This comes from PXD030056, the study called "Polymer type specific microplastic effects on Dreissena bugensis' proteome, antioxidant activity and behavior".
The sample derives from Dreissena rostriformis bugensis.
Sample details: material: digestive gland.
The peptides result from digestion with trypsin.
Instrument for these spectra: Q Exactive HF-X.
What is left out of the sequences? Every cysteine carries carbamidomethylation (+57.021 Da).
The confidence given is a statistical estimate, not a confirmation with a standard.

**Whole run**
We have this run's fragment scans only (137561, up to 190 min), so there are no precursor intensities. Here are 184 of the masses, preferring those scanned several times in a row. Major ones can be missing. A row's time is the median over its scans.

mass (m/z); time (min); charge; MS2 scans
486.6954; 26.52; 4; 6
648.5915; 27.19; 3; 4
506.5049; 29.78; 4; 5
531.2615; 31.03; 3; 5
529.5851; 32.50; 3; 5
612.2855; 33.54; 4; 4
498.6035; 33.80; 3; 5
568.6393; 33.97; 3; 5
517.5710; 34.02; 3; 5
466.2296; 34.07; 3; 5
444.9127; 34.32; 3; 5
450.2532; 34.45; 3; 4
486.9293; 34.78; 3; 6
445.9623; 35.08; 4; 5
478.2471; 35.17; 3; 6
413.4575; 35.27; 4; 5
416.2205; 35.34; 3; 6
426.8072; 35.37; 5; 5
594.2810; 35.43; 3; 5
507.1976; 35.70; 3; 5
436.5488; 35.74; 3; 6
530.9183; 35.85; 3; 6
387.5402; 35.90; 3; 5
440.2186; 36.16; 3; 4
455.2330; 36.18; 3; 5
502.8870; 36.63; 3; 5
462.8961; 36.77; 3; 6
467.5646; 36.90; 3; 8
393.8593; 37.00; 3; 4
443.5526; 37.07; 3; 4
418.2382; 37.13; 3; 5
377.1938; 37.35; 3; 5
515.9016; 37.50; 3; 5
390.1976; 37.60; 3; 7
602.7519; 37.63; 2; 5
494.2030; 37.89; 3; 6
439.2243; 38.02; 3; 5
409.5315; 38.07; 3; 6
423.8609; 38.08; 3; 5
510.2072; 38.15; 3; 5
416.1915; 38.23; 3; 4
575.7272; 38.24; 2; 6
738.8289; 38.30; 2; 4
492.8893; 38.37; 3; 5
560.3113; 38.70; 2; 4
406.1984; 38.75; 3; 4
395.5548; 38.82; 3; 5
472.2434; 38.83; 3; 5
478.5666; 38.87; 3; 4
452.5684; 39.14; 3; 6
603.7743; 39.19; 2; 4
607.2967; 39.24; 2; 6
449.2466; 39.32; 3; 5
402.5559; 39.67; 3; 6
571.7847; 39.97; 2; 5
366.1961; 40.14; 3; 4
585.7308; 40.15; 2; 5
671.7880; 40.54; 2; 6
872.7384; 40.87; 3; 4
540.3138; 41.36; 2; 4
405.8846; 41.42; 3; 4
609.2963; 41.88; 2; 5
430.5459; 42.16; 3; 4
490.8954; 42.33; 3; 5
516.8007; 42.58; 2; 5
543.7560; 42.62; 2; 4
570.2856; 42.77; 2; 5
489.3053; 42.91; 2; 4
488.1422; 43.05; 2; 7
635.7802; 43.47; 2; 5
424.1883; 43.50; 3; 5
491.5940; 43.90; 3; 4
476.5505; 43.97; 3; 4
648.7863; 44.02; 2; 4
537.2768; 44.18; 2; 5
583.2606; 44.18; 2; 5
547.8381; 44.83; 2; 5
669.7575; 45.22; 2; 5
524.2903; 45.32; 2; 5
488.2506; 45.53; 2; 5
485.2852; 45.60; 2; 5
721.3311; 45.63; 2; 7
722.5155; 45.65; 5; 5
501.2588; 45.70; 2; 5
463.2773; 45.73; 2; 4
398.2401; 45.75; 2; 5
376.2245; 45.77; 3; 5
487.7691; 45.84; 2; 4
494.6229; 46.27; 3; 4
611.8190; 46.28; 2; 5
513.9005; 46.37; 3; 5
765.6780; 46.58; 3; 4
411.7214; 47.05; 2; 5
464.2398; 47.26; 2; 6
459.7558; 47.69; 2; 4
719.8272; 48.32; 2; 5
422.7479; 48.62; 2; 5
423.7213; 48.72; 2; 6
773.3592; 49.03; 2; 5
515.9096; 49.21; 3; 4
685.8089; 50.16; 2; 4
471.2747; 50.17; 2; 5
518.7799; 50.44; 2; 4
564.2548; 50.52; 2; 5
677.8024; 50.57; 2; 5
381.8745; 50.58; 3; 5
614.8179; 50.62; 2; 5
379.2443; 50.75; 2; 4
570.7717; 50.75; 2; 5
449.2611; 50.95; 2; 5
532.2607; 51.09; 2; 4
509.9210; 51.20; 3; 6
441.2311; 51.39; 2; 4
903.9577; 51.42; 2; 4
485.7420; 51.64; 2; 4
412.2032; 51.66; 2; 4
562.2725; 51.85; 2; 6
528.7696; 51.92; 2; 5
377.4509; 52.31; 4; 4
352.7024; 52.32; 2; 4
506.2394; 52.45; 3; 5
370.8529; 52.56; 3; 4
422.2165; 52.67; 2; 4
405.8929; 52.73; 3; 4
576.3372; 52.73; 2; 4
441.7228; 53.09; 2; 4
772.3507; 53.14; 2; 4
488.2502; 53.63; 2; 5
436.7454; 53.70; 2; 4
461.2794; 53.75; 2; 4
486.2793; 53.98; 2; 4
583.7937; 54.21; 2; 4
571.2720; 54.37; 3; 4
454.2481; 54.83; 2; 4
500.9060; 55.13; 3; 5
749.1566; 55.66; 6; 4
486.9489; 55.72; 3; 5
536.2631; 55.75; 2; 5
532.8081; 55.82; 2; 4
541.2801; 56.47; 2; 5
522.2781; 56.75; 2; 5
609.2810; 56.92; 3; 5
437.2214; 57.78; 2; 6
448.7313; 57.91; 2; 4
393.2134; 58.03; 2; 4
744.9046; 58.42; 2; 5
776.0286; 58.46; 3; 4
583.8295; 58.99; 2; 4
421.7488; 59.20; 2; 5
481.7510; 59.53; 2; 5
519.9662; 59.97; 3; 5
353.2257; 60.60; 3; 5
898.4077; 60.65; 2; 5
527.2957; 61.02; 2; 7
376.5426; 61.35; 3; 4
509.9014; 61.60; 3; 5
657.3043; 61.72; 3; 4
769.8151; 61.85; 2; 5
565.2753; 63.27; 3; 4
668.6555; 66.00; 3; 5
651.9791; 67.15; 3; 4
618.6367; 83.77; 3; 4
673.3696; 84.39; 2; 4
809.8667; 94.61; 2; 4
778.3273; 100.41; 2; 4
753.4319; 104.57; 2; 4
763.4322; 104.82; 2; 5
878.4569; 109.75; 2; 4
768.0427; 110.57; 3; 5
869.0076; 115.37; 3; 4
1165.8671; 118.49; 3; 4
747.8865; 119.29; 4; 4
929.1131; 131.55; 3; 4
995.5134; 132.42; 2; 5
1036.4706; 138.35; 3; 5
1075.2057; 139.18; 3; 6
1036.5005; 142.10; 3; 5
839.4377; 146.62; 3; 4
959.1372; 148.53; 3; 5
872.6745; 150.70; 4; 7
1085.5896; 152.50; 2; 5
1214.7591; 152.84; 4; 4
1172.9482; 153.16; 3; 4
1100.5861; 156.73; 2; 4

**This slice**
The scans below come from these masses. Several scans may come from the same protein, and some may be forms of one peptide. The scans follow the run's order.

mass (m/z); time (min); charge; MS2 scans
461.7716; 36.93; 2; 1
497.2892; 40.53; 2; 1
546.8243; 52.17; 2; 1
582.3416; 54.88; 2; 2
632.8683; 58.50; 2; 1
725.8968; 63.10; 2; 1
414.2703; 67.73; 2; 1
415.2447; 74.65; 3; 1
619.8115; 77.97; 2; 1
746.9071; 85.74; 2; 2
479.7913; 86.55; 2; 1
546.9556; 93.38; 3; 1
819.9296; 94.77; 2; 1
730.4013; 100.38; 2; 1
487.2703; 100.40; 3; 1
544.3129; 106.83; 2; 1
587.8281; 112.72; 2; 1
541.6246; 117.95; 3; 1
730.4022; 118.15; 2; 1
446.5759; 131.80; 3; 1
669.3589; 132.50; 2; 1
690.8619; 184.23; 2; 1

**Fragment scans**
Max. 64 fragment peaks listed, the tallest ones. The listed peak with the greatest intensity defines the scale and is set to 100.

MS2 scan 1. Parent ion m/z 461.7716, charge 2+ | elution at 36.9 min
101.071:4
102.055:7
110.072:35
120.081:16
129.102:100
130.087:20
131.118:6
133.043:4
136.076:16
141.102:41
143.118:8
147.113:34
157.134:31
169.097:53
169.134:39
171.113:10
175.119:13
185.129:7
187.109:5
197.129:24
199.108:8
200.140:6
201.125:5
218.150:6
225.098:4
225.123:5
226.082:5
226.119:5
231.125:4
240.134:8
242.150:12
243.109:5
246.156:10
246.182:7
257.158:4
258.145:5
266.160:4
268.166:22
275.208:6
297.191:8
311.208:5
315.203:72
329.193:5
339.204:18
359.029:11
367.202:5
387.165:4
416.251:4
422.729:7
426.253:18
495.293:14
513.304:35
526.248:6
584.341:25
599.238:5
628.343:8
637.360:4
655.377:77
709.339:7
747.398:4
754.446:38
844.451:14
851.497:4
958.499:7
Possible peptides:
  APVAAPTPAK [almost certain]
Fragment ions: y1 = 147.113 | y2 = 218.150 | y3 = 315.203 | y4 = 416.251 | y5 = 513.304 | y5²⁺ = 257.158 | y6 = 584.341 | y7 = 655.377 | y8 = 754.446 | y9 = 851.497 | y9²⁺ = 426.253 | b2 = 169.097 | b3 = 268.166 | b4 = 339.204 | y1-H2O = 129.102 | y1-NH3 = 130.087 | y2-H2O = 200.140 | y2-NH3 = 201.125 | y3-H2O = 297.191 | y5-H2O = 495.293 | a2 = 141.102 | a4 = 311.208 | int(VA-CO) = 143.118 | int(PV-CO) = 169.134 | int(VA) = 171.113 | int(PV) = 197.129 | int(PT) = 199.108 | int(AAP) = 240.134 | int(VAA) = 242.150

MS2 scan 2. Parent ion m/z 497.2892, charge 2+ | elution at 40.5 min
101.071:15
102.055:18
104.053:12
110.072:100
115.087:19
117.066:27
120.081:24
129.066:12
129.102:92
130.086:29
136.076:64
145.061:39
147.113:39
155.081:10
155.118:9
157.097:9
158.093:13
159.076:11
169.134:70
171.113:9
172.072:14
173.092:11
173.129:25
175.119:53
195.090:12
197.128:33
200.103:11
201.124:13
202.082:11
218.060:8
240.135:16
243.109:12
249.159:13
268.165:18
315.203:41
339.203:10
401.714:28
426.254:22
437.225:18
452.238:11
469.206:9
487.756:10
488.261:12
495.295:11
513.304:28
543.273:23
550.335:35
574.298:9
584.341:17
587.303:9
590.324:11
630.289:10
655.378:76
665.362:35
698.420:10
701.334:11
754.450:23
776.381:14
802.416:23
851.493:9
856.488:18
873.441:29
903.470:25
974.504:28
Compared with scan 1, the neutral mass is about 71.04 Da heavier. Recurring here: scan 1's y1, y3, y5, y6, y7, y8, y9 and y9²⁺. Moved by the same mass: that scan's b2 to 240.135 (b3 here), b3 to 339.203 (b4 here).
Possible peptides:
  AAPVAAPTPAK [almost certain]
Fragment ions: y1 = 147.113 | y3 = 315.203 | y5 = 513.304 | y6 = 584.341 | y7 = 655.378 | y8 = 754.450 | y9 = 851.493 | y9²⁺ = 426.254 | b3 = 240.135 | b4 = 339.203 | y1-H2O = 129.102 | y1-NH3 = 130.086 | y2-NH3 = 201.124 | y5-H2O = 495.295 | a2 = 115.087 | int(APV) = 268.165

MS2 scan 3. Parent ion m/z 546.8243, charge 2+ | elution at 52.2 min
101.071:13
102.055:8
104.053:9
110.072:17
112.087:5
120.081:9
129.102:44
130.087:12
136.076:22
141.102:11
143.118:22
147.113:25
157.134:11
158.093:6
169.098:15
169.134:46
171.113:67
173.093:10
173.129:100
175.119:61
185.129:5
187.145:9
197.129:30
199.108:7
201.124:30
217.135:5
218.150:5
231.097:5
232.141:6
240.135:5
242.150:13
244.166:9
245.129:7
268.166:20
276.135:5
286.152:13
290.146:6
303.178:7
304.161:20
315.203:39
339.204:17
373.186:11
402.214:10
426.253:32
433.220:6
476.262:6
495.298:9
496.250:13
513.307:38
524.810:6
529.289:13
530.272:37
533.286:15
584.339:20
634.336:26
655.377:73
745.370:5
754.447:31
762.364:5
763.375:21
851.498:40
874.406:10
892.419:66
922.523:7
Relative to scan 2, this peptide measures about 99.07 Da heavier. Recurring here: that scan's y1, y3, y5, y6, y7, y8, y9 and y9²⁺. Shifted by that mass: scan 2's b3 to 339.204 (b4 here).
Possible peptides:
  VAAPVAAPTPAK [almost certain]
Fragment ions: y1 = 147.113 | y2 = 218.150 | y3 = 315.203 | y5 = 513.307 | y6 = 584.339 | y7 = 655.377 | y8 = 754.447 | y9 = 851.498 | y9²⁺ = 426.253 | b2 = 171.113 | b3 = 242.150 | b4 = 339.204 | y1-H2O = 129.102 | y1-NH3 = 130.087 | y2-NH3 = 201.124 | y5-H2O = 495.298 | a2 = 143.118 | int(AAP) = 240.135 | int(APV) = 268.166

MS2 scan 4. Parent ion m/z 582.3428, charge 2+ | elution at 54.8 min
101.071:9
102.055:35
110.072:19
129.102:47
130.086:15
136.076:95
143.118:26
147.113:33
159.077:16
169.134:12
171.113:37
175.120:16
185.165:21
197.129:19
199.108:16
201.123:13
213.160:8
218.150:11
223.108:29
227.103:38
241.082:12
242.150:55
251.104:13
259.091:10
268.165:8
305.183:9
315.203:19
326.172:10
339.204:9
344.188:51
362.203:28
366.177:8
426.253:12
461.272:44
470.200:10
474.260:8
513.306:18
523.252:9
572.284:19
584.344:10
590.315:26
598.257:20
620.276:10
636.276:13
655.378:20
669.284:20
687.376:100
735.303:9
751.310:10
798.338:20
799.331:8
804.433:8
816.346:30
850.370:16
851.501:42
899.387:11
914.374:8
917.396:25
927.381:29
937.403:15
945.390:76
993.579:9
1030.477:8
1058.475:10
Against scan 3, the neutral mass is about 71.04 Da heavier. Recurring here: scan 3's y1, y2, y3, y5, y6, y7, y9 and y9²⁺. Shifted by that mass: that scan's b2 to 242.150 (b3 here).
Possible peptides:
  AVAAPVAAPTPAK [almost certain]
Fragment ions: y1 = 147.113 | y2 = 218.150 | y3 = 315.203 | y5 = 513.306 | y6 = 584.344 | y7 = 655.378 | y9 = 851.501 | y9²⁺ = 426.253 | y11 = 993.579 | b2 = 171.113 | b3 = 242.150 | y1-H2O = 129.102 | y1-NH3 = 130.086 | y2-NH3 = 201.123 | a2 = 143.118 | int(APV) = 268.165 | int(VAAP) = 339.204

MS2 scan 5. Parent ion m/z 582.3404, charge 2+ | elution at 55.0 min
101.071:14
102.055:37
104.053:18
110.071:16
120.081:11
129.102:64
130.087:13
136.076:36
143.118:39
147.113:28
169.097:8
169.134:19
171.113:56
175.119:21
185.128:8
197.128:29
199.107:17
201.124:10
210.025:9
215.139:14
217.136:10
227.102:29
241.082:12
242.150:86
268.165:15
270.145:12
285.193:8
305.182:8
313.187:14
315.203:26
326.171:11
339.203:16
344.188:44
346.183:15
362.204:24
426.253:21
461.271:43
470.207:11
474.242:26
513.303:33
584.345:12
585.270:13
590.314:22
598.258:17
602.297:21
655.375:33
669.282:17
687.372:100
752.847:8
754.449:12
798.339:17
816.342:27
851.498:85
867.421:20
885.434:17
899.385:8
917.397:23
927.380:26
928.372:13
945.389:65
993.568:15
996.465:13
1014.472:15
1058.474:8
The same precursor as scan 4 and at about the same time. Shared peaks include that scan's y1, y3, y5, y6, y7, y9, y9²⁺ and y11.
Possible peptides:
  AVAAPVAAPTPAK [almost certain]
Fragment ions: y1 = 147.113 | y3 = 315.203 | y5 = 513.303 | y6 = 584.345 | y7 = 655.375 | y8 = 754.449 | y9 = 851.498 | y9²⁺ = 426.253 | y11 = 993.568 | b2 = 171.113 | b3 = 242.150 | b4 = 313.187 | y1-H2O = 129.102 | y1-NH3 = 130.087 | y2-NH3 = 201.124 | a2 = 143.118 | a4 = 285.193 | int(APV) = 268.165 | int(APT) = 270.145 | int(VAAP) = 339.203

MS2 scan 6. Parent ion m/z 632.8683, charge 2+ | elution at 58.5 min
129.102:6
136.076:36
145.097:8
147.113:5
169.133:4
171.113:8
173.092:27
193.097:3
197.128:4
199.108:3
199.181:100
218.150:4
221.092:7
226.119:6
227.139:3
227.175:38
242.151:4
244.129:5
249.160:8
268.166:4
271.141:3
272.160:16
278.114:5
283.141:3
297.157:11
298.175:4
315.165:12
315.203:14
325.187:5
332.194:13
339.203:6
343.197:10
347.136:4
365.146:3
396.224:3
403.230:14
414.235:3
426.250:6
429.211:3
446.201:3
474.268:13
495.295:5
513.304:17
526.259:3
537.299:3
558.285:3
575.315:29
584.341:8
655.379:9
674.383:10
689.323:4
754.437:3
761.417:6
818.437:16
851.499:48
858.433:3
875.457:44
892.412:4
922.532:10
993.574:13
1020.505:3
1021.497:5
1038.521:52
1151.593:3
Compared with scan 4, this peptide measures about 101.05 Da heavier. The peaks in common include that scan's y2, y3, y5, y6, y7, y9, y9²⁺ and y11. Shifted by that mass: that scan's b2 to 272.160 (b3 here), b3 to 343.197 (b4 here).
Possible peptides:
  TAVAAPVAAPTPAK [almost certain]
Fragment ions: y1 = 147.113 | y2 = 218.150 | y3 = 315.203 | y5 = 513.304 | y6 = 584.341 | y7 = 655.379 | y8 = 754.437 | y9 = 851.499 | y9²⁺ = 426.250 | y10 = 922.532 | y11 = 993.574 | b2 = 173.092 | b3 = 272.160 | b4 = 343.197 | b5 = 414.235 | y1-H2O = 129.102 | y3-NH3 = 298.175 | y5-H2O = 495.295 | b4-H2O = 325.187 | b5-H2O = 396.224 | a2 = 145.097 | int(AVA) = 242.151 | int(APV) = 268.166 | int(VAAP) = 339.203

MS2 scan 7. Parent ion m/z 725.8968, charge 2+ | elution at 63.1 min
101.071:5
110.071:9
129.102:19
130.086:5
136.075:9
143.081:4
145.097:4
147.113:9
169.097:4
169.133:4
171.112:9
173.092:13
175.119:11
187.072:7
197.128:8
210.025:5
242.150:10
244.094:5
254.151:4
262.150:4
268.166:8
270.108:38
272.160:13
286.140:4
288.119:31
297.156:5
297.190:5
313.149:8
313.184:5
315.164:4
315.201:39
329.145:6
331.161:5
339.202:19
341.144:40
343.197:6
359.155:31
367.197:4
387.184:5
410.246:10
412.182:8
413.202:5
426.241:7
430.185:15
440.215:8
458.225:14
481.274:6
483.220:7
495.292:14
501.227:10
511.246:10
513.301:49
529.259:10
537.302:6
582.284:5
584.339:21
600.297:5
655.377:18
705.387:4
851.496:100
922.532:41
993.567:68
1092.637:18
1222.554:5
Relative to scan 6, this peptide measures about 186.06 Da heavier. Recurring here: that scan's y1, y3, y5, y6, y7, y9, y10 and y11. Shifted by that mass: that scan's b2 to 359.155 (b4 here), b3 to 458.225 (b5 here), b4 to 529.259 (b6 here), b5 to 600.297 (b7 here).
Possible peptides:
  ADTAVAAPVAAPTPAK [almost certain]
Fragment ions: y1 = 147.113 | y3 = 315.201 | y5 = 513.301 | y6 = 584.339 | y7 = 655.377 | y9 = 851.496 | y10 = 922.532 | y11 = 993.567 | y12 = 1092.637 | b2 = 187.072 | b3 = 288.119 | b4 = 359.155 | b5 = 458.225 | b6 = 529.259 | b7 = 600.297 | y1-H2O = 129.102 | y1-NH3 = 130.086 | y3-H2O = 297.190 | y5-H2O = 495.292 | b3-H2O = 270.108 | b4-H2O = 341.144 | b5-H2O = 440.215 | b6-H2O = 511.246 | b7-H2O = 582.284 | a4 = 331.161 | int(AA) = 143.081 | int(TA-CO) = 145.097 | int(AP) = 169.097 | int(PV-CO) = 169.133 | int(AV) = 171.112 | int(TA) = 173.092 | int(PV) = 197.128 | int(AVA) = 242.150 | int(TAV-H2O) = 254.151 | int(APV) = 268.166 | int(TAV) = 272.160 | int(AVAA) = 313.184 | int(VAAP) = 339.202 | int(TAVA) = 343.197 | int(APTP) = 367.197 | int(DTAV) = 387.184 | int(PVAAPT) = 537.302

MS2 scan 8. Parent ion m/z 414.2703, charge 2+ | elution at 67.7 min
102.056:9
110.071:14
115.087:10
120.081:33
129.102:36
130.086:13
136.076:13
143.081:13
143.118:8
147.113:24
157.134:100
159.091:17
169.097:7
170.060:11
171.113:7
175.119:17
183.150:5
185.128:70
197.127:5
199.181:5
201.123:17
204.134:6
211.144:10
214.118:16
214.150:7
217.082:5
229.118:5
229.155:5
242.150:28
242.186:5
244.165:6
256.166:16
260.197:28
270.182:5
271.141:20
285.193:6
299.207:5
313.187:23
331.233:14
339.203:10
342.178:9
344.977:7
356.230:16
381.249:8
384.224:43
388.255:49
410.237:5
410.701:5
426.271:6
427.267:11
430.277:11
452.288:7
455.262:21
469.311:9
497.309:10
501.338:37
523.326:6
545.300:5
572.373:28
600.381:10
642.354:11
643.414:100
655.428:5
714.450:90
Possible peptides:
  IAAALGALK [almost certain]
Fragment ions: y1 = 147.113 | y2 = 260.197 | y3 = 331.233 | y4 = 388.255 | y5 = 501.338 | y6 = 572.373 | y7 = 643.414 | y8 = 714.450 | b2 = 185.128 | b3 = 256.166 | b6 = 497.309 | y1-H2O = 129.102 | y1-NH3 = 130.086 | y2-H2O = 242.186 | a2 = 157.134 | a6 = 469.311 | int(AA-CO) = 115.087 | int(AA) = 143.081 | int(LG-CO) = 143.118 | int(LG) = 171.113 | int(AAA) = 214.118 | int(ALG) = 242.150 | int(AALG) = 313.187

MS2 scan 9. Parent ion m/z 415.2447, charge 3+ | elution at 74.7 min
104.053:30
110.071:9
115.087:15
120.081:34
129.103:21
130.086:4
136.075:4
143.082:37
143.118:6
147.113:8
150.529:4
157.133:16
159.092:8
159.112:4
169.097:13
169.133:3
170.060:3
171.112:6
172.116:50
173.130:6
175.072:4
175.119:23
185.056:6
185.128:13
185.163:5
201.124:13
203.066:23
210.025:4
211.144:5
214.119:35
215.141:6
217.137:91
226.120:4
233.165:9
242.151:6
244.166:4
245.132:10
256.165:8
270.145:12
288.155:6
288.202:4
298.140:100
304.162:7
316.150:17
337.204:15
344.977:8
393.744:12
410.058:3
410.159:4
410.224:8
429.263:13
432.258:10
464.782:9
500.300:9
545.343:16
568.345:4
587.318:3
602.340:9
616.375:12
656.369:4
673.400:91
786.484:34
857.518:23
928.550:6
Possible peptides:
  MIAAALGALKER [almost certain]
Fragment ions: y1 = 175.119 | y2 = 304.162 | y3 = 432.258 | y4 = 545.343 | y5 = 616.375 | y6 = 673.400 | y6²⁺ = 337.204 | y7 = 786.484 | y7²⁺ = 393.744 | y8 = 857.518 | y8²⁺ = 429.263 | y9 = 928.550 | y9²⁺ = 464.782 | y10²⁺ = 500.300 | b2 = 245.132 | y6-NH3 = 656.369 | a2 = 217.137 | int(AA-CO) = 115.087 | int(AA) = 143.082 | int(LG-CO) = 143.118 | int(IA-CO) = 157.133 | int(LG) = 171.112 | int(IA) = 185.128 | int(AAA) = 214.119 | int(ALG) = 242.151 | int(IAA) = 256.165 | imm M = 104.053

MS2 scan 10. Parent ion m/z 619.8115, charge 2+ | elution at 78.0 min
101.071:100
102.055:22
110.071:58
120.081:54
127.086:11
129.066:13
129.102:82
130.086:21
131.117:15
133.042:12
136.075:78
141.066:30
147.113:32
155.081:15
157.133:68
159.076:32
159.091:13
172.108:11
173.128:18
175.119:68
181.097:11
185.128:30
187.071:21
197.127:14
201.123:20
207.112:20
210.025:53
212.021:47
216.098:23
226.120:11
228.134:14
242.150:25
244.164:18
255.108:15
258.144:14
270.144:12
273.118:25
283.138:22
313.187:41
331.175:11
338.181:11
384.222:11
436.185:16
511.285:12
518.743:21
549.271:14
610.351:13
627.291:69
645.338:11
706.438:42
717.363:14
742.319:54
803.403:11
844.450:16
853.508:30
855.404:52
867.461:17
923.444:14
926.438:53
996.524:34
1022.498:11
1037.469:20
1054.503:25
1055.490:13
Possible peptides:
  AIQALDGTMYR [almost certain]
Fragment ions: y1 = 175.119 | y2 = 338.181 | y5 = 627.291 | y6 = 742.319 | y7 = 855.404 | y8 = 926.438 | y9 = 1054.503 | b2 = 185.128 | b3 = 313.187 | b4 = 384.222 | y9-NH3 = 1037.469 | y9-H2O²⁺ = 518.743 | a2 = 157.133 | imm Q = 101.071 | imm Y = 136.075

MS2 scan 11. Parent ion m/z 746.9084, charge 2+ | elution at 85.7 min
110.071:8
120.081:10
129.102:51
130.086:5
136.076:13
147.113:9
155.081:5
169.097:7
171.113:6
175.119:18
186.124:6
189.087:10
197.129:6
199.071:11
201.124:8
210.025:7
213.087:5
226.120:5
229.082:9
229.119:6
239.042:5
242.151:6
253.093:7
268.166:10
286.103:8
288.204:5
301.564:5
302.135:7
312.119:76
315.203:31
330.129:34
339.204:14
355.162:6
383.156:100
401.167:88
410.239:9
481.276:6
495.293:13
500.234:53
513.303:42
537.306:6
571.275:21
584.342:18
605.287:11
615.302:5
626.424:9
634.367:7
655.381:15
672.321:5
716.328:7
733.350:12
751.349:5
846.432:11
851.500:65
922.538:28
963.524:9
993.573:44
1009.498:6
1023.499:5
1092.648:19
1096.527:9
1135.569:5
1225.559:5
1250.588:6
Compared with scan 7, the neutral mass is about 42.02 Da heavier. Recurring here: that scan's y3, y5, y6, y7, y9, y10, y11 and y12. Shifted by that mass: scan 7's b6 to 571.275.
Possible peptides:
  (+42.01)-ADTAVAAPVAAPTPAK [highly likely]
Fragment ions: y1 = 147.113 | y3 = 315.203 | y5 = 513.303 | y6 = 584.342 | y7 = 655.381 | y9 = 851.500 | y10 = 922.538 | y11 = 993.573 | y12 = 1092.648 | b2 = 229.082 | b3 = 330.129 | b4 = 401.167 | b5 = 500.234 | b6 = 571.275 | y1-H2O = 129.102 | y1-NH3 = 130.086 | y2-NH3 = 201.124 | y5-H2O = 495.293 | b3-H2O = 312.119 | b4-H2O = 383.156 | a3 = 302.135 | int(AP) = 169.097 | int(AV) = 171.113 | int(PV) = 197.129 | int(AVA) = 242.151 | int(APV) = 268.166 | int(VAAP) = 339.204 | int(PVAAPT) = 537.306

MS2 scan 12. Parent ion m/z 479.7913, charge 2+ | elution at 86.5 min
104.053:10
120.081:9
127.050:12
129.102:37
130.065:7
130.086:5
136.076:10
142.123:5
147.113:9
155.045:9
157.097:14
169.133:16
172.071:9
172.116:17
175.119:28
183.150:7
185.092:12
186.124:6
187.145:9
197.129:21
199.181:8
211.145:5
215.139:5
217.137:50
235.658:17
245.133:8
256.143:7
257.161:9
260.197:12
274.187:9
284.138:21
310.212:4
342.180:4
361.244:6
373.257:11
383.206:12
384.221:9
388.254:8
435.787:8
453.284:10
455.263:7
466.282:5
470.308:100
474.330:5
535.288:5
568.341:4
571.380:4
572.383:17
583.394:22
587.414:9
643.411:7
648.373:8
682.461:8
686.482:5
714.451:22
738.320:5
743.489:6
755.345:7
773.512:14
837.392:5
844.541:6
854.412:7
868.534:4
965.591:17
Compared with scan 8, the neutral mass is about 131.04 Da heavier. Shared peaks include scan 8's y1, y2, y4, y6, y7 and y8.
Possible peptides:
  MIAAALGALK [highly likely]
Fragment ions: y1 = 147.113 | y2 = 260.197 | y4 = 388.254 | y6 = 572.383 | y7 = 643.411 | y8 = 714.451 | b2 = 245.133 | y1-H2O = 129.102 | y1-NH3 = 130.086 | a2 = 217.137 | imm M = 104.053

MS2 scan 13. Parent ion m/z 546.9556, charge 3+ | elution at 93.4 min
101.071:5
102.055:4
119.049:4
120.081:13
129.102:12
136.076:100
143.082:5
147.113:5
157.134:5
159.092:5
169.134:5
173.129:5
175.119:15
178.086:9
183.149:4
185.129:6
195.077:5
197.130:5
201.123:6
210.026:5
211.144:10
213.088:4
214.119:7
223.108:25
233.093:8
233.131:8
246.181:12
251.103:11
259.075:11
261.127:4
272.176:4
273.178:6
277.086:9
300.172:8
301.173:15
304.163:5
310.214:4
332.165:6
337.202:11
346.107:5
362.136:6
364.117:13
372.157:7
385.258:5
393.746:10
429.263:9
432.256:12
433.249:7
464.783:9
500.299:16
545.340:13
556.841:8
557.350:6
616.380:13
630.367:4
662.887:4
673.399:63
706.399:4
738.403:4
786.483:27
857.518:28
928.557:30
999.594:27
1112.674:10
Relative to scan 9, this peptide measures about 395.13 Da heavier. The peaks in common include scan 9's y6²⁺, y7, y7²⁺, y8, y8²⁺, y9, y9²⁺ and y10²⁺.
Possible peptides:
  YSEM(+15.99)IAAALGALKER [almost certain]
Fragment ions: y1 = 175.119 | y2 = 304.163 | y3 = 432.256 | y4 = 545.340 | y4²⁺ = 273.178 | y5 = 616.380 | y6 = 673.399 | y6²⁺ = 337.202 | y7 = 786.483 | y7²⁺ = 393.746 | y8 = 857.518 | y8²⁺ = 429.263 | y9 = 928.557 | y9²⁺ = 464.783 | y10 = 999.594 | y10²⁺ = 500.299 | y11 = 1112.674 | y11²⁺ = 556.841 | y12²⁺ = 630.367 | y14²⁺ = 738.403 | b2 = 251.103 | y14-CH4SO²⁺ = 706.399 | b2-H2O = 233.093 | b3-H2O = 362.136 | a2 = 223.108 | int(AA) = 143.082 | int(IA-CO) = 157.134 | int(IA) = 185.129 | int(AAA) = 214.119 | int(M(+15.99)I-CO) = 233.131 | int(EM(+15.99)-H2O) = 259.075 | int(M(+15.99)I) = 261.127 | int(EM(+15.99)) = 277.086 | int(M(+15.99)IA) = 332.165 | int(SEM(+15.99)-H2O) = 346.107 | int(SEM(+15.99)) = 364.117 | imm E = 102.055 | imm Y = 136.076

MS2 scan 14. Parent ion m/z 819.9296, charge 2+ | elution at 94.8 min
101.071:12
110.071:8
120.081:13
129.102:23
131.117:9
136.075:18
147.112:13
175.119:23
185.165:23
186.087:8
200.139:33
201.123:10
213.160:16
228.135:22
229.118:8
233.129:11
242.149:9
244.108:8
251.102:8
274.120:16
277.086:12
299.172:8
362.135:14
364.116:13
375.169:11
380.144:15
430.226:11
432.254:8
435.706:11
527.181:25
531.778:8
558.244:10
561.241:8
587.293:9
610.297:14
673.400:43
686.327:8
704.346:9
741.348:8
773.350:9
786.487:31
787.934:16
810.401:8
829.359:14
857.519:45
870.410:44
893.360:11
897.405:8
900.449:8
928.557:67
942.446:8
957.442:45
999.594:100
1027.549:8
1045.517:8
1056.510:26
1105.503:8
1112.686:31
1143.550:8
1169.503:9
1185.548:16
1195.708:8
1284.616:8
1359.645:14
The same neutral mass as scan 13, at another charge. Shared peaks include scan 13's y1, y3, y6, y7, y8, y9, y10 and y11.
Possible peptides:
  YSEM(+15.99)IAAALGALKER [almost certain]
Fragment ions: y1 = 175.119 | y3 = 432.254 | y6 = 673.400 | y7 = 786.487 | y8 = 857.519 | y9 = 928.557 | y10 = 999.594 | y11 = 1112.686 | b2 = 251.102 | b3 = 380.144 | b4 = 527.181 | y12-CH4SO = 1195.708 | b3-H2O = 362.135 | prec-CH4SO²⁺ = 787.934 | int(ALG) = 242.149 | int(SEM(+15.99)) = 364.116 | imm Y = 136.075
Probably mixed in: ICTIKPSNMQVEVSPYFSNSR [z=3] - b2 = 274.120 | b3 = 375.169 | y5 = 610.297 | y7 = 870.410 | y8 = 957.442 | b9 = 1045.517 | y9 = 1056.510 | y10 = 1185.548 | y11 = 1284.616

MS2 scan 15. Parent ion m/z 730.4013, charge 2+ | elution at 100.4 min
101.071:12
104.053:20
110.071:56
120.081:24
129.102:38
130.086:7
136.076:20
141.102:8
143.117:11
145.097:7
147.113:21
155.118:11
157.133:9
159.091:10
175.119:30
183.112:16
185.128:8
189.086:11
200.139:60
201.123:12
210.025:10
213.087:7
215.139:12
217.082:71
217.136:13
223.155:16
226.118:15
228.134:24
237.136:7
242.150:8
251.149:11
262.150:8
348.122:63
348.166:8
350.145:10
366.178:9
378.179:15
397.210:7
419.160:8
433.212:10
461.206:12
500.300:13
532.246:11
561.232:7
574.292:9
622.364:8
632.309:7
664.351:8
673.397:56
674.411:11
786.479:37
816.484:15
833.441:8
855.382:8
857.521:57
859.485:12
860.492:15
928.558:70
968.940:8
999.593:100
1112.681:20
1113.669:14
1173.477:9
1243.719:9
Relative to scan 9, this peptide measures about 216.08 Da heavier. Recurring here: scan 9's y1, y6, y7, y8, y9 and y10²⁺. Moved by the same mass: that scan's b2 to 461.206 (b4 here).
Possible peptides:
  SEMIAAALGALKER [almost certain]
Fragment ions: y1 = 175.119 | y6 = 673.397 | y7 = 786.479 | y8 = 857.521 | y9 = 928.558 | y10 = 999.593 | y10²⁺ = 500.300 | y11 = 1112.681 | y12 = 1243.719 | y12²⁺ = 622.364 | b2 = 217.082 | b3 = 348.122 | b4 = 461.206 | b5 = 532.246 | a2 = 189.086 | a4 = 433.212 | int(IA-CO) = 157.133 | int(IA) = 185.128 | int(ALG) = 242.150 | imm M = 104.053

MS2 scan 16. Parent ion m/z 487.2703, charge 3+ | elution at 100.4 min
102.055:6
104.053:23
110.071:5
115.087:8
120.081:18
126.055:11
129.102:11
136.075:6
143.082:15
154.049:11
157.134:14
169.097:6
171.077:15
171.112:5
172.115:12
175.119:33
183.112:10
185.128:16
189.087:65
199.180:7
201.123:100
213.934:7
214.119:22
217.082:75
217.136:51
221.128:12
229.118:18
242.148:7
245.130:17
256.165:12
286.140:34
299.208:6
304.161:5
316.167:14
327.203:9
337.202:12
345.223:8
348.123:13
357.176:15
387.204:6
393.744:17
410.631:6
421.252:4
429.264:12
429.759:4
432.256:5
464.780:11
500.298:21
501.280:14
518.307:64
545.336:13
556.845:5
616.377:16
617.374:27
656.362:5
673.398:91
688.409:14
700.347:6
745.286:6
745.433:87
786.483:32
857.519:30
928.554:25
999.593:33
Same neutral mass as scan 15, at another charge and at about the same time. The peaks in common include that scan's b3, y1, y6, y7, y8, y9, y10 and y10²⁺.
Possible peptides:
  SEMIAAALGALKER [almost certain]
Fragment ions: y1 = 175.119 | y2 = 304.161 | y3 = 432.256 | y4 = 545.336 | y5 = 616.377 | y6 = 673.398 | y6²⁺ = 337.202 | y7 = 786.483 | y7²⁺ = 393.744 | y8 = 857.519 | y8²⁺ = 429.264 | y9 = 928.554 | y9²⁺ = 464.780 | y10 = 999.593 | y10²⁺ = 500.298 | y11²⁺ = 556.845 | b2 = 217.082 | b3 = 348.123 | a2 = 189.087 | int(AA-CO) = 115.087 | int(AA) = 143.082 | int(IA-CO) = 157.134 | int(LG) = 171.112 | int(IA) = 185.128 | int(AAA) = 214.119 | int(MI-CO) = 217.136 | int(ALG) = 242.148 | int(MI) = 245.130 | int(IAA) = 256.165 | int(MIA) = 316.167 | int(IAAA) = 327.203 | int(MIAA) = 387.204 | imm E = 102.055 | imm M = 104.053

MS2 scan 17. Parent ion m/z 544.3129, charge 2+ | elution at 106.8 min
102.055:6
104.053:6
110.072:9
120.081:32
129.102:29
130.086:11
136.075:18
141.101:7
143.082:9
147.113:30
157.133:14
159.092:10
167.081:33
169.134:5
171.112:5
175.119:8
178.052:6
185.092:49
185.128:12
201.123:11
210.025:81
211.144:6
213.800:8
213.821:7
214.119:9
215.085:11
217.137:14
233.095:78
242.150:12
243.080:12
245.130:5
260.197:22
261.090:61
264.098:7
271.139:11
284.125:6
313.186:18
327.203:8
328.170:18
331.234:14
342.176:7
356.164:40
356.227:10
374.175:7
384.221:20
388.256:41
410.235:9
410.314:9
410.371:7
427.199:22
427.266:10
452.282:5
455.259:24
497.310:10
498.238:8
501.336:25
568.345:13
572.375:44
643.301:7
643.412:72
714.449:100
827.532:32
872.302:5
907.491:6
Against scan 12, this peptide measures about 129.04 Da heavier. The peaks in common include that scan's y1, y2, y4, y6, y7 and y8. Moved by the same mass: that scan's b2 to 374.175 (b3 here).
Possible peptides:
  EMIAAALGALK [almost certain]
Fragment ions: y1 = 147.113 | y2 = 260.197 | y3 = 331.234 | y4 = 388.256 | y5 = 501.336 | y6 = 572.375 | y7 = 643.412 | y8 = 714.449 | y9 = 827.532 | b2 = 261.090 | b3 = 374.175 | y1-H2O = 129.102 | y1-NH3 = 130.086 | b2-H2O = 243.080 | b3-H2O = 356.164 | b4-H2O = 427.199 | b5-H2O = 498.238 | a1 = 102.055 | a2 = 233.095 | int(AA) = 143.082 | int(IA-CO) = 157.133 | int(LG) = 171.112 | int(IA) = 185.128 | int(AAA) = 214.119 | int(MI-CO) = 217.137 | int(ALG) = 242.150 | int(MI) = 245.130 | int(AALG) = 313.186 | int(IAAA) = 327.203 | imm M = 104.053

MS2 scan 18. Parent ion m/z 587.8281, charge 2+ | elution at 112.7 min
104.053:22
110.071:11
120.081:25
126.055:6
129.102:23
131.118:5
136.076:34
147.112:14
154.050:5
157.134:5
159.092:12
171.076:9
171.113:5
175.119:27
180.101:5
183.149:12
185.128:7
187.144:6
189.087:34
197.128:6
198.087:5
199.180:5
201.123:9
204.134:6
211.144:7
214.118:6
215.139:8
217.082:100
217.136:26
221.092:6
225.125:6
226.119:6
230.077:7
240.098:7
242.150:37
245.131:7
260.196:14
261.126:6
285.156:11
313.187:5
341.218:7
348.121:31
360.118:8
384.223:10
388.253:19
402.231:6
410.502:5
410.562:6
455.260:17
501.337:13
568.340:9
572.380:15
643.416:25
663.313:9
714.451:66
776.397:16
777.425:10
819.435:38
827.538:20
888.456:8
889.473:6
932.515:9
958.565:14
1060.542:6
Relative to scan 17, the neutral mass is about 87.03 Da heavier. Shared peaks include that scan's y1, y2, y4, y5, y6, y7, y8 and y9. Moved by the same mass: scan 17's b2 to 348.121 (b3 here).
Possible peptides:
  SEMIAAALGALK [almost certain]
Fragment ions: y1 = 147.112 | y2 = 260.196 | y4 = 388.253 | y5 = 501.337 | y6 = 572.380 | y7 = 643.416 | y8 = 714.451 | y9 = 827.538 | y10 = 958.565 | b2 = 217.082 | b3 = 348.121 | y1-H2O = 129.102 | a2 = 189.087 | int(IA-CO) = 157.134 | int(LG) = 171.113 | int(IA) = 185.128 | int(AAA) = 214.118 | int(MI-CO) = 217.136 | int(ALG) = 242.150 | int(MI) = 245.131 | int(AALG) = 313.187 | imm M = 104.053

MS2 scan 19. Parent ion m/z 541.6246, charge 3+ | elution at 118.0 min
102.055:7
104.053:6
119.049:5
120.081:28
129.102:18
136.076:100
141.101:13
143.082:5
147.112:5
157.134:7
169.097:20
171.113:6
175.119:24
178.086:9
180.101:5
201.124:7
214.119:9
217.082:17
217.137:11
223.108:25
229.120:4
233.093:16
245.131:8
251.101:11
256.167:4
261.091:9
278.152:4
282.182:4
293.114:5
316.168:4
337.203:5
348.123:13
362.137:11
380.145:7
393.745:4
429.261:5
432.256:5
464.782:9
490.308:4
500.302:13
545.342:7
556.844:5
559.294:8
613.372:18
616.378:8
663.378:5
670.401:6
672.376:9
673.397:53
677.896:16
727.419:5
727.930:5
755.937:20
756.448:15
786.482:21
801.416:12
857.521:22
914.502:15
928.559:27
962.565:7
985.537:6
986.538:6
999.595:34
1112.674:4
Relative to scan 14, the neutral mass is about 15.99 Da lighter. The peaks in common include scan 14's y1, y3, y6, y7, y8, y9, y10 and y11.
Possible peptides:
  YSEMIAAALGALKER [almost certain]
Fragment ions: y1 = 175.119 | y3 = 432.256 | y4 = 545.342 | y5 = 616.378 | y6 = 673.397 | y6²⁺ = 337.203 | y7 = 786.482 | y7²⁺ = 393.745 | y8 = 857.521 | y8²⁺ = 429.261 | y9 = 928.559 | y9²⁺ = 464.782 | y10 = 999.595 | y10²⁺ = 500.302 | y11 = 1112.674 | y11²⁺ = 556.844 | b2 = 251.101 | b3 = 380.145 | b2-H2O = 233.093 | b3-H2O = 362.137 | a2 = 223.108 | int(AA) = 143.082 | int(LG) = 171.113 | int(AAA) = 214.119 | int(SE) = 217.082 | int(MI-CO) = 217.137 | int(MI) = 245.131 | int(IAA) = 256.167 | int(EM) = 261.091 | int(MIA) = 316.168 | int(SEM) = 348.123 | imm E = 102.055 | imm M = 104.053 | imm Y = 136.076

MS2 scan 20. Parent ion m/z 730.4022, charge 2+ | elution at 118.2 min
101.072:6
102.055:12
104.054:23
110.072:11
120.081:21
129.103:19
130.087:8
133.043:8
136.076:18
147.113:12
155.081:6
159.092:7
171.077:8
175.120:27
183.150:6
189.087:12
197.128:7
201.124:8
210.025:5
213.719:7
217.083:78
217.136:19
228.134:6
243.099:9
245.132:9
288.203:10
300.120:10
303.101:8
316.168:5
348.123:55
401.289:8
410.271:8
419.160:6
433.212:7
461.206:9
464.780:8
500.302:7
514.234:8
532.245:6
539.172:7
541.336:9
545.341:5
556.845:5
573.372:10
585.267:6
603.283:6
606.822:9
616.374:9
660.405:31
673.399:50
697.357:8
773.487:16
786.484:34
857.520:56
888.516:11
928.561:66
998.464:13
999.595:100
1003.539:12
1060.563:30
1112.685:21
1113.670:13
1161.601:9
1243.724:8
Same neutral mass as scan 16, at another charge, but 18 min later. Shared peaks include scan 16's y6, y7, y8, y9, y9²⁺, y10, y10²⁺ and y11²⁺.
Possible peptides:
  SEMIAAALGALKER [almost certain]
Fragment ions: y1 = 175.120 | y4 = 545.341 | y5 = 616.374 | y6 = 673.399 | y7 = 786.484 | y8 = 857.520 | y9 = 928.561 | y9²⁺ = 464.780 | y10 = 999.595 | y10²⁺ = 500.302 | y11 = 1112.685 | y11²⁺ = 556.845 | y12 = 1243.724 | b2 = 217.083 | b3 = 348.123 | b4 = 461.206 | b5 = 532.245 | b6 = 603.283 | b5-H2O = 514.234 | b6-H2O = 585.267 | a2 = 189.087 | a4 = 433.212 | int(MI-CO) = 217.136 | int(MI) = 245.132 | int(MIA) = 316.168 | imm E = 102.055 | imm M = 104.054

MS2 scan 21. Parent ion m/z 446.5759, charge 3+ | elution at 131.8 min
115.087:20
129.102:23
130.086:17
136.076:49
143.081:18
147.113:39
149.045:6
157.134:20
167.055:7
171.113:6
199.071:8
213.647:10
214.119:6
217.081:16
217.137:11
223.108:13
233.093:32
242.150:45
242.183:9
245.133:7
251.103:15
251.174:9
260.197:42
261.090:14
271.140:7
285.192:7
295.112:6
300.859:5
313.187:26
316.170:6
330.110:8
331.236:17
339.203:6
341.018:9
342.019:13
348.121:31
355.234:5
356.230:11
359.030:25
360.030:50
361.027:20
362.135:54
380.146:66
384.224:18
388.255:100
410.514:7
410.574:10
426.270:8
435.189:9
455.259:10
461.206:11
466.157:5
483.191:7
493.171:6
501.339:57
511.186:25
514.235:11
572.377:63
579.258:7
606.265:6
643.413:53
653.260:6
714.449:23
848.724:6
Compared with scan 18, the neutral mass is about 163.06 Da heavier. Recurring here: scan 18's y1, y2, y4, y5, y6, y7 and y8. Moved by the same mass: that scan's b2 to 380.146 (b3 here), b3 to 511.186 (b4 here).
Possible peptides:
  YSEMIAAALGALK [almost certain]
Fragment ions: y1 = 147.113 | y2 = 260.197 | y3 = 331.236 | y4 = 388.255 | y5 = 501.339 | y5²⁺ = 251.174 | y6 = 572.377 | y7 = 643.413 | y8 = 714.449 | b2 = 251.103 | b3 = 380.146 | b4 = 511.186 | y1-H2O = 129.102 | y1-NH3 = 130.086 | b2-H2O = 233.093 | b3-H2O = 362.135 | b4-H2O = 493.171 | b5-H2O = 606.265 | a2 = 223.108 | a4 = 483.191 | int(AA-CO) = 115.087 | int(AA) = 143.081 | int(LG) = 171.113 | int(SE-H2O) = 199.071 | int(AAA) = 214.119 | int(SE) = 217.081 | int(MI-CO) = 217.137 | int(ALG) = 242.150 | int(MI) = 245.133 | int(EM) = 261.090 | int(AALG) = 313.187 | int(MIA) = 316.170 | int(SEM-H2O) = 330.110 | int(SEM) = 348.121 | int(LGAL) = 355.234 | int(SEMI) = 461.206 | imm Y = 136.076

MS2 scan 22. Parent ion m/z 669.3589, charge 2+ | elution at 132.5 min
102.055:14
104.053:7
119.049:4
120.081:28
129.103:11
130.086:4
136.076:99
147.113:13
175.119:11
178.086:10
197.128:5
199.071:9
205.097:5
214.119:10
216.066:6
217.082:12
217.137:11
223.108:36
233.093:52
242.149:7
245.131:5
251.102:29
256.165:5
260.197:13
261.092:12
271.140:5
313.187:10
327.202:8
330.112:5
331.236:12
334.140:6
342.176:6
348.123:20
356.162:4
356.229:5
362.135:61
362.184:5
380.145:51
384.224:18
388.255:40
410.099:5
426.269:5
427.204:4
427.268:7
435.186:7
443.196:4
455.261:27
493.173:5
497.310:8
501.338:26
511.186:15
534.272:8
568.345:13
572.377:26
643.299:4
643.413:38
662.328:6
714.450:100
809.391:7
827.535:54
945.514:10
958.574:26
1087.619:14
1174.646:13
The same neutral mass as scan 21, in a different charge state. Recurring here: that scan's y1, y2, y3, y4, y5, y6, y7 and y8.
Possible peptides:
  YSEMIAAALGALK [almost certain]
Fragment ions: y1 = 147.113 | y2 = 260.197 | y3 = 331.236 | y4 = 388.255 | y5 = 501.338 | y6 = 572.377 | y7 = 643.413 | y8 = 714.450 | y9 = 827.535 | y10 = 958.574 | y11 = 1087.619 | y12 = 1174.646 | b2 = 251.102 | b3 = 380.145 | b4 = 511.186 | y1-H2O = 129.103 | y1-NH3 = 130.086 | b2-H2O = 233.093 | b3-H2O = 362.135 | b4-H2O = 493.173 | a2 = 223.108 | int(SE-H2O) = 199.071 | int(AAA) = 214.119 | int(SE) = 217.082 | int(MI-CO) = 217.137 | int(ALG) = 242.149 | int(MI) = 245.131 | int(IAA) = 256.165 | int(EM) = 261.092 | int(AALG) = 313.187 | int(IAAA) = 327.202 | int(SEM-H2O) = 330.112 | int(SEM) = 348.123 | imm E = 102.055 | imm M = 104.053 | imm Y = 136.076

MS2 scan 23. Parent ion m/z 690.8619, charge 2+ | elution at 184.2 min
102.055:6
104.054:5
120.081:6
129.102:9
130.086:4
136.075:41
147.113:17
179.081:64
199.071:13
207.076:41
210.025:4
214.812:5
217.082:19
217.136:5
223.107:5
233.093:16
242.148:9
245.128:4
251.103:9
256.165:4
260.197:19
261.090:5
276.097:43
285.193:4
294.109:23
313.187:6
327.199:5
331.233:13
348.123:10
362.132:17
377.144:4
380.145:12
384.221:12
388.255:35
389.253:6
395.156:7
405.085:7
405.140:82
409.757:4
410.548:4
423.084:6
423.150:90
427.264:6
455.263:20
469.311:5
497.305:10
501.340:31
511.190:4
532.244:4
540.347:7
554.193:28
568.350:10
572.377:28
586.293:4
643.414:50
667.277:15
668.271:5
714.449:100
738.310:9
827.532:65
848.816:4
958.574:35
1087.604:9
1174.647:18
Relative to scan 21, this peptide measures about 43.00 Da heavier. Recurring here: scan 21's y1, y2, y3, y4, y5, y6, y7 and y8. Moved by the same mass: scan 21's b2 to 294.109, b3 to 423.150, b4 to 554.193.
Possible peptides:
  (+43.01)-YSEMIAAALGALK [highly likely]
Fragment ions: y1 = 147.113 | y2 = 260.197 | y3 = 331.233 | y4 = 388.255 | y5 = 501.340 | y6 = 572.377 | y7 = 643.414 | y8 = 714.449 | y9 = 827.532 | y10 = 958.574 | y11 = 1087.604 | y12 = 1174.647 | b1 = 207.076 | b2 = 294.109 | b3 = 423.150 | b4 = 554.193 | b5 = 667.277 | b6 = 738.310 | y1-H2O = 129.102 | y1-NH3 = 130.086 | b2-H2O = 276.097 | b3-H2O = 405.140 | a1 = 179.081 | a3 = 395.156 | int(SE-H2O) = 199.071 | int(SE) = 217.082 | int(EM-CO) = 233.093 | int(ALG) = 242.148 | int(IAA) = 256.165 | int(EM) = 261.090 | int(AALG) = 313.187 | int(SEM) = 348.123 | imm E = 102.055 | imm M = 104.054 | imm Y = 136.075

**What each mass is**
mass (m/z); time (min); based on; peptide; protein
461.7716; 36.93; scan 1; APVAAPTPAK; H15 domain-containing protein (A0A9D4RUR2)
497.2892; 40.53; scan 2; AAPVAAPTPAK; H15 domain-containing protein (A0A9D4RUR2)
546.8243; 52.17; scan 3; VAAPVAAPTPAK; H15 domain-containing protein (A0A9D4RUR2)
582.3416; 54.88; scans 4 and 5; AVAAPVAAPTPAK; H15 domain-containing protein (A0A9D4RUR2)
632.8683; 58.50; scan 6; TAVAAPVAAPTPAK; H15 domain-containing protein (A0A9D4RUR2)
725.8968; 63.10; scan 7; ADTAVAAPVAAPTPAK; H15 domain-containing protein (A0A9D4RUR2)
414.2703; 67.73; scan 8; IAAALGALK; H15 domain-containing protein (A0A9D4RUR2)
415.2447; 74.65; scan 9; MIAAALGALKER; H15 domain-containing protein (A0A9D4RUR2)
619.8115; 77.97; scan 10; AIQALDGTMYR; RRM domain-containing protein (A0A9D4J3G7)
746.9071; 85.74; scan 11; (+42.01)-ADTAVAAPVAAPTPAK; H15 domain-containing protein (A0A9D4RUR2)
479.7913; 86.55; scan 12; MIAAALGALK; H15 domain-containing protein (A0A9D4RUR2)
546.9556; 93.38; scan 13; YSEM(+15.99)IAAALGALKER; H15 domain-containing protein (A0A9D4RUR2)
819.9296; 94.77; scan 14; YSEM(+15.99)IAAALGALKER; H15 domain-containing protein (A0A9D4RUR2)
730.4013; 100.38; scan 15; SEMIAAALGALKER; H15 domain-containing protein (A0A9D4RUR2)
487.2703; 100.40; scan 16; SEMIAAALGALKER; H15 domain-containing protein (A0A9D4RUR2)
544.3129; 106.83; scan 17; EMIAAALGALK; H15 domain-containing protein (A0A9D4RUR2)
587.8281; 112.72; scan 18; SEMIAAALGALK; H15 domain-containing protein (A0A9D4RUR2)
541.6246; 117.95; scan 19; YSEMIAAALGALKER; H15 domain-containing protein (A0A9D4RUR2)
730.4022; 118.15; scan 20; SEMIAAALGALKER; H15 domain-containing protein (A0A9D4RUR2)
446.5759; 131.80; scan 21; YSEMIAAALGALK; H15 domain-containing protein (A0A9D4RUR2)
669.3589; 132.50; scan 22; YSEMIAAALGALK; H15 domain-containing protein (A0A9D4RUR2)
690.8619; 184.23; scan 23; (+43.01)-YSEMIAAALGALK; H15 domain-containing protein (A0A9D4RUR2)

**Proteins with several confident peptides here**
- Scans 1, 2, 3, 4, 5, 6, 7, 8, 9, 11, 12, 13, 14, 15, 16, 17, 18, 19, 20, 21, 22 and 23: 14 peptides of H15 domain-containing protein (DPMN_003384, A0A9D4RUR2, Dreissena polymorpha). These scans cover residues 2-17 and 33-47 of its 199 residues.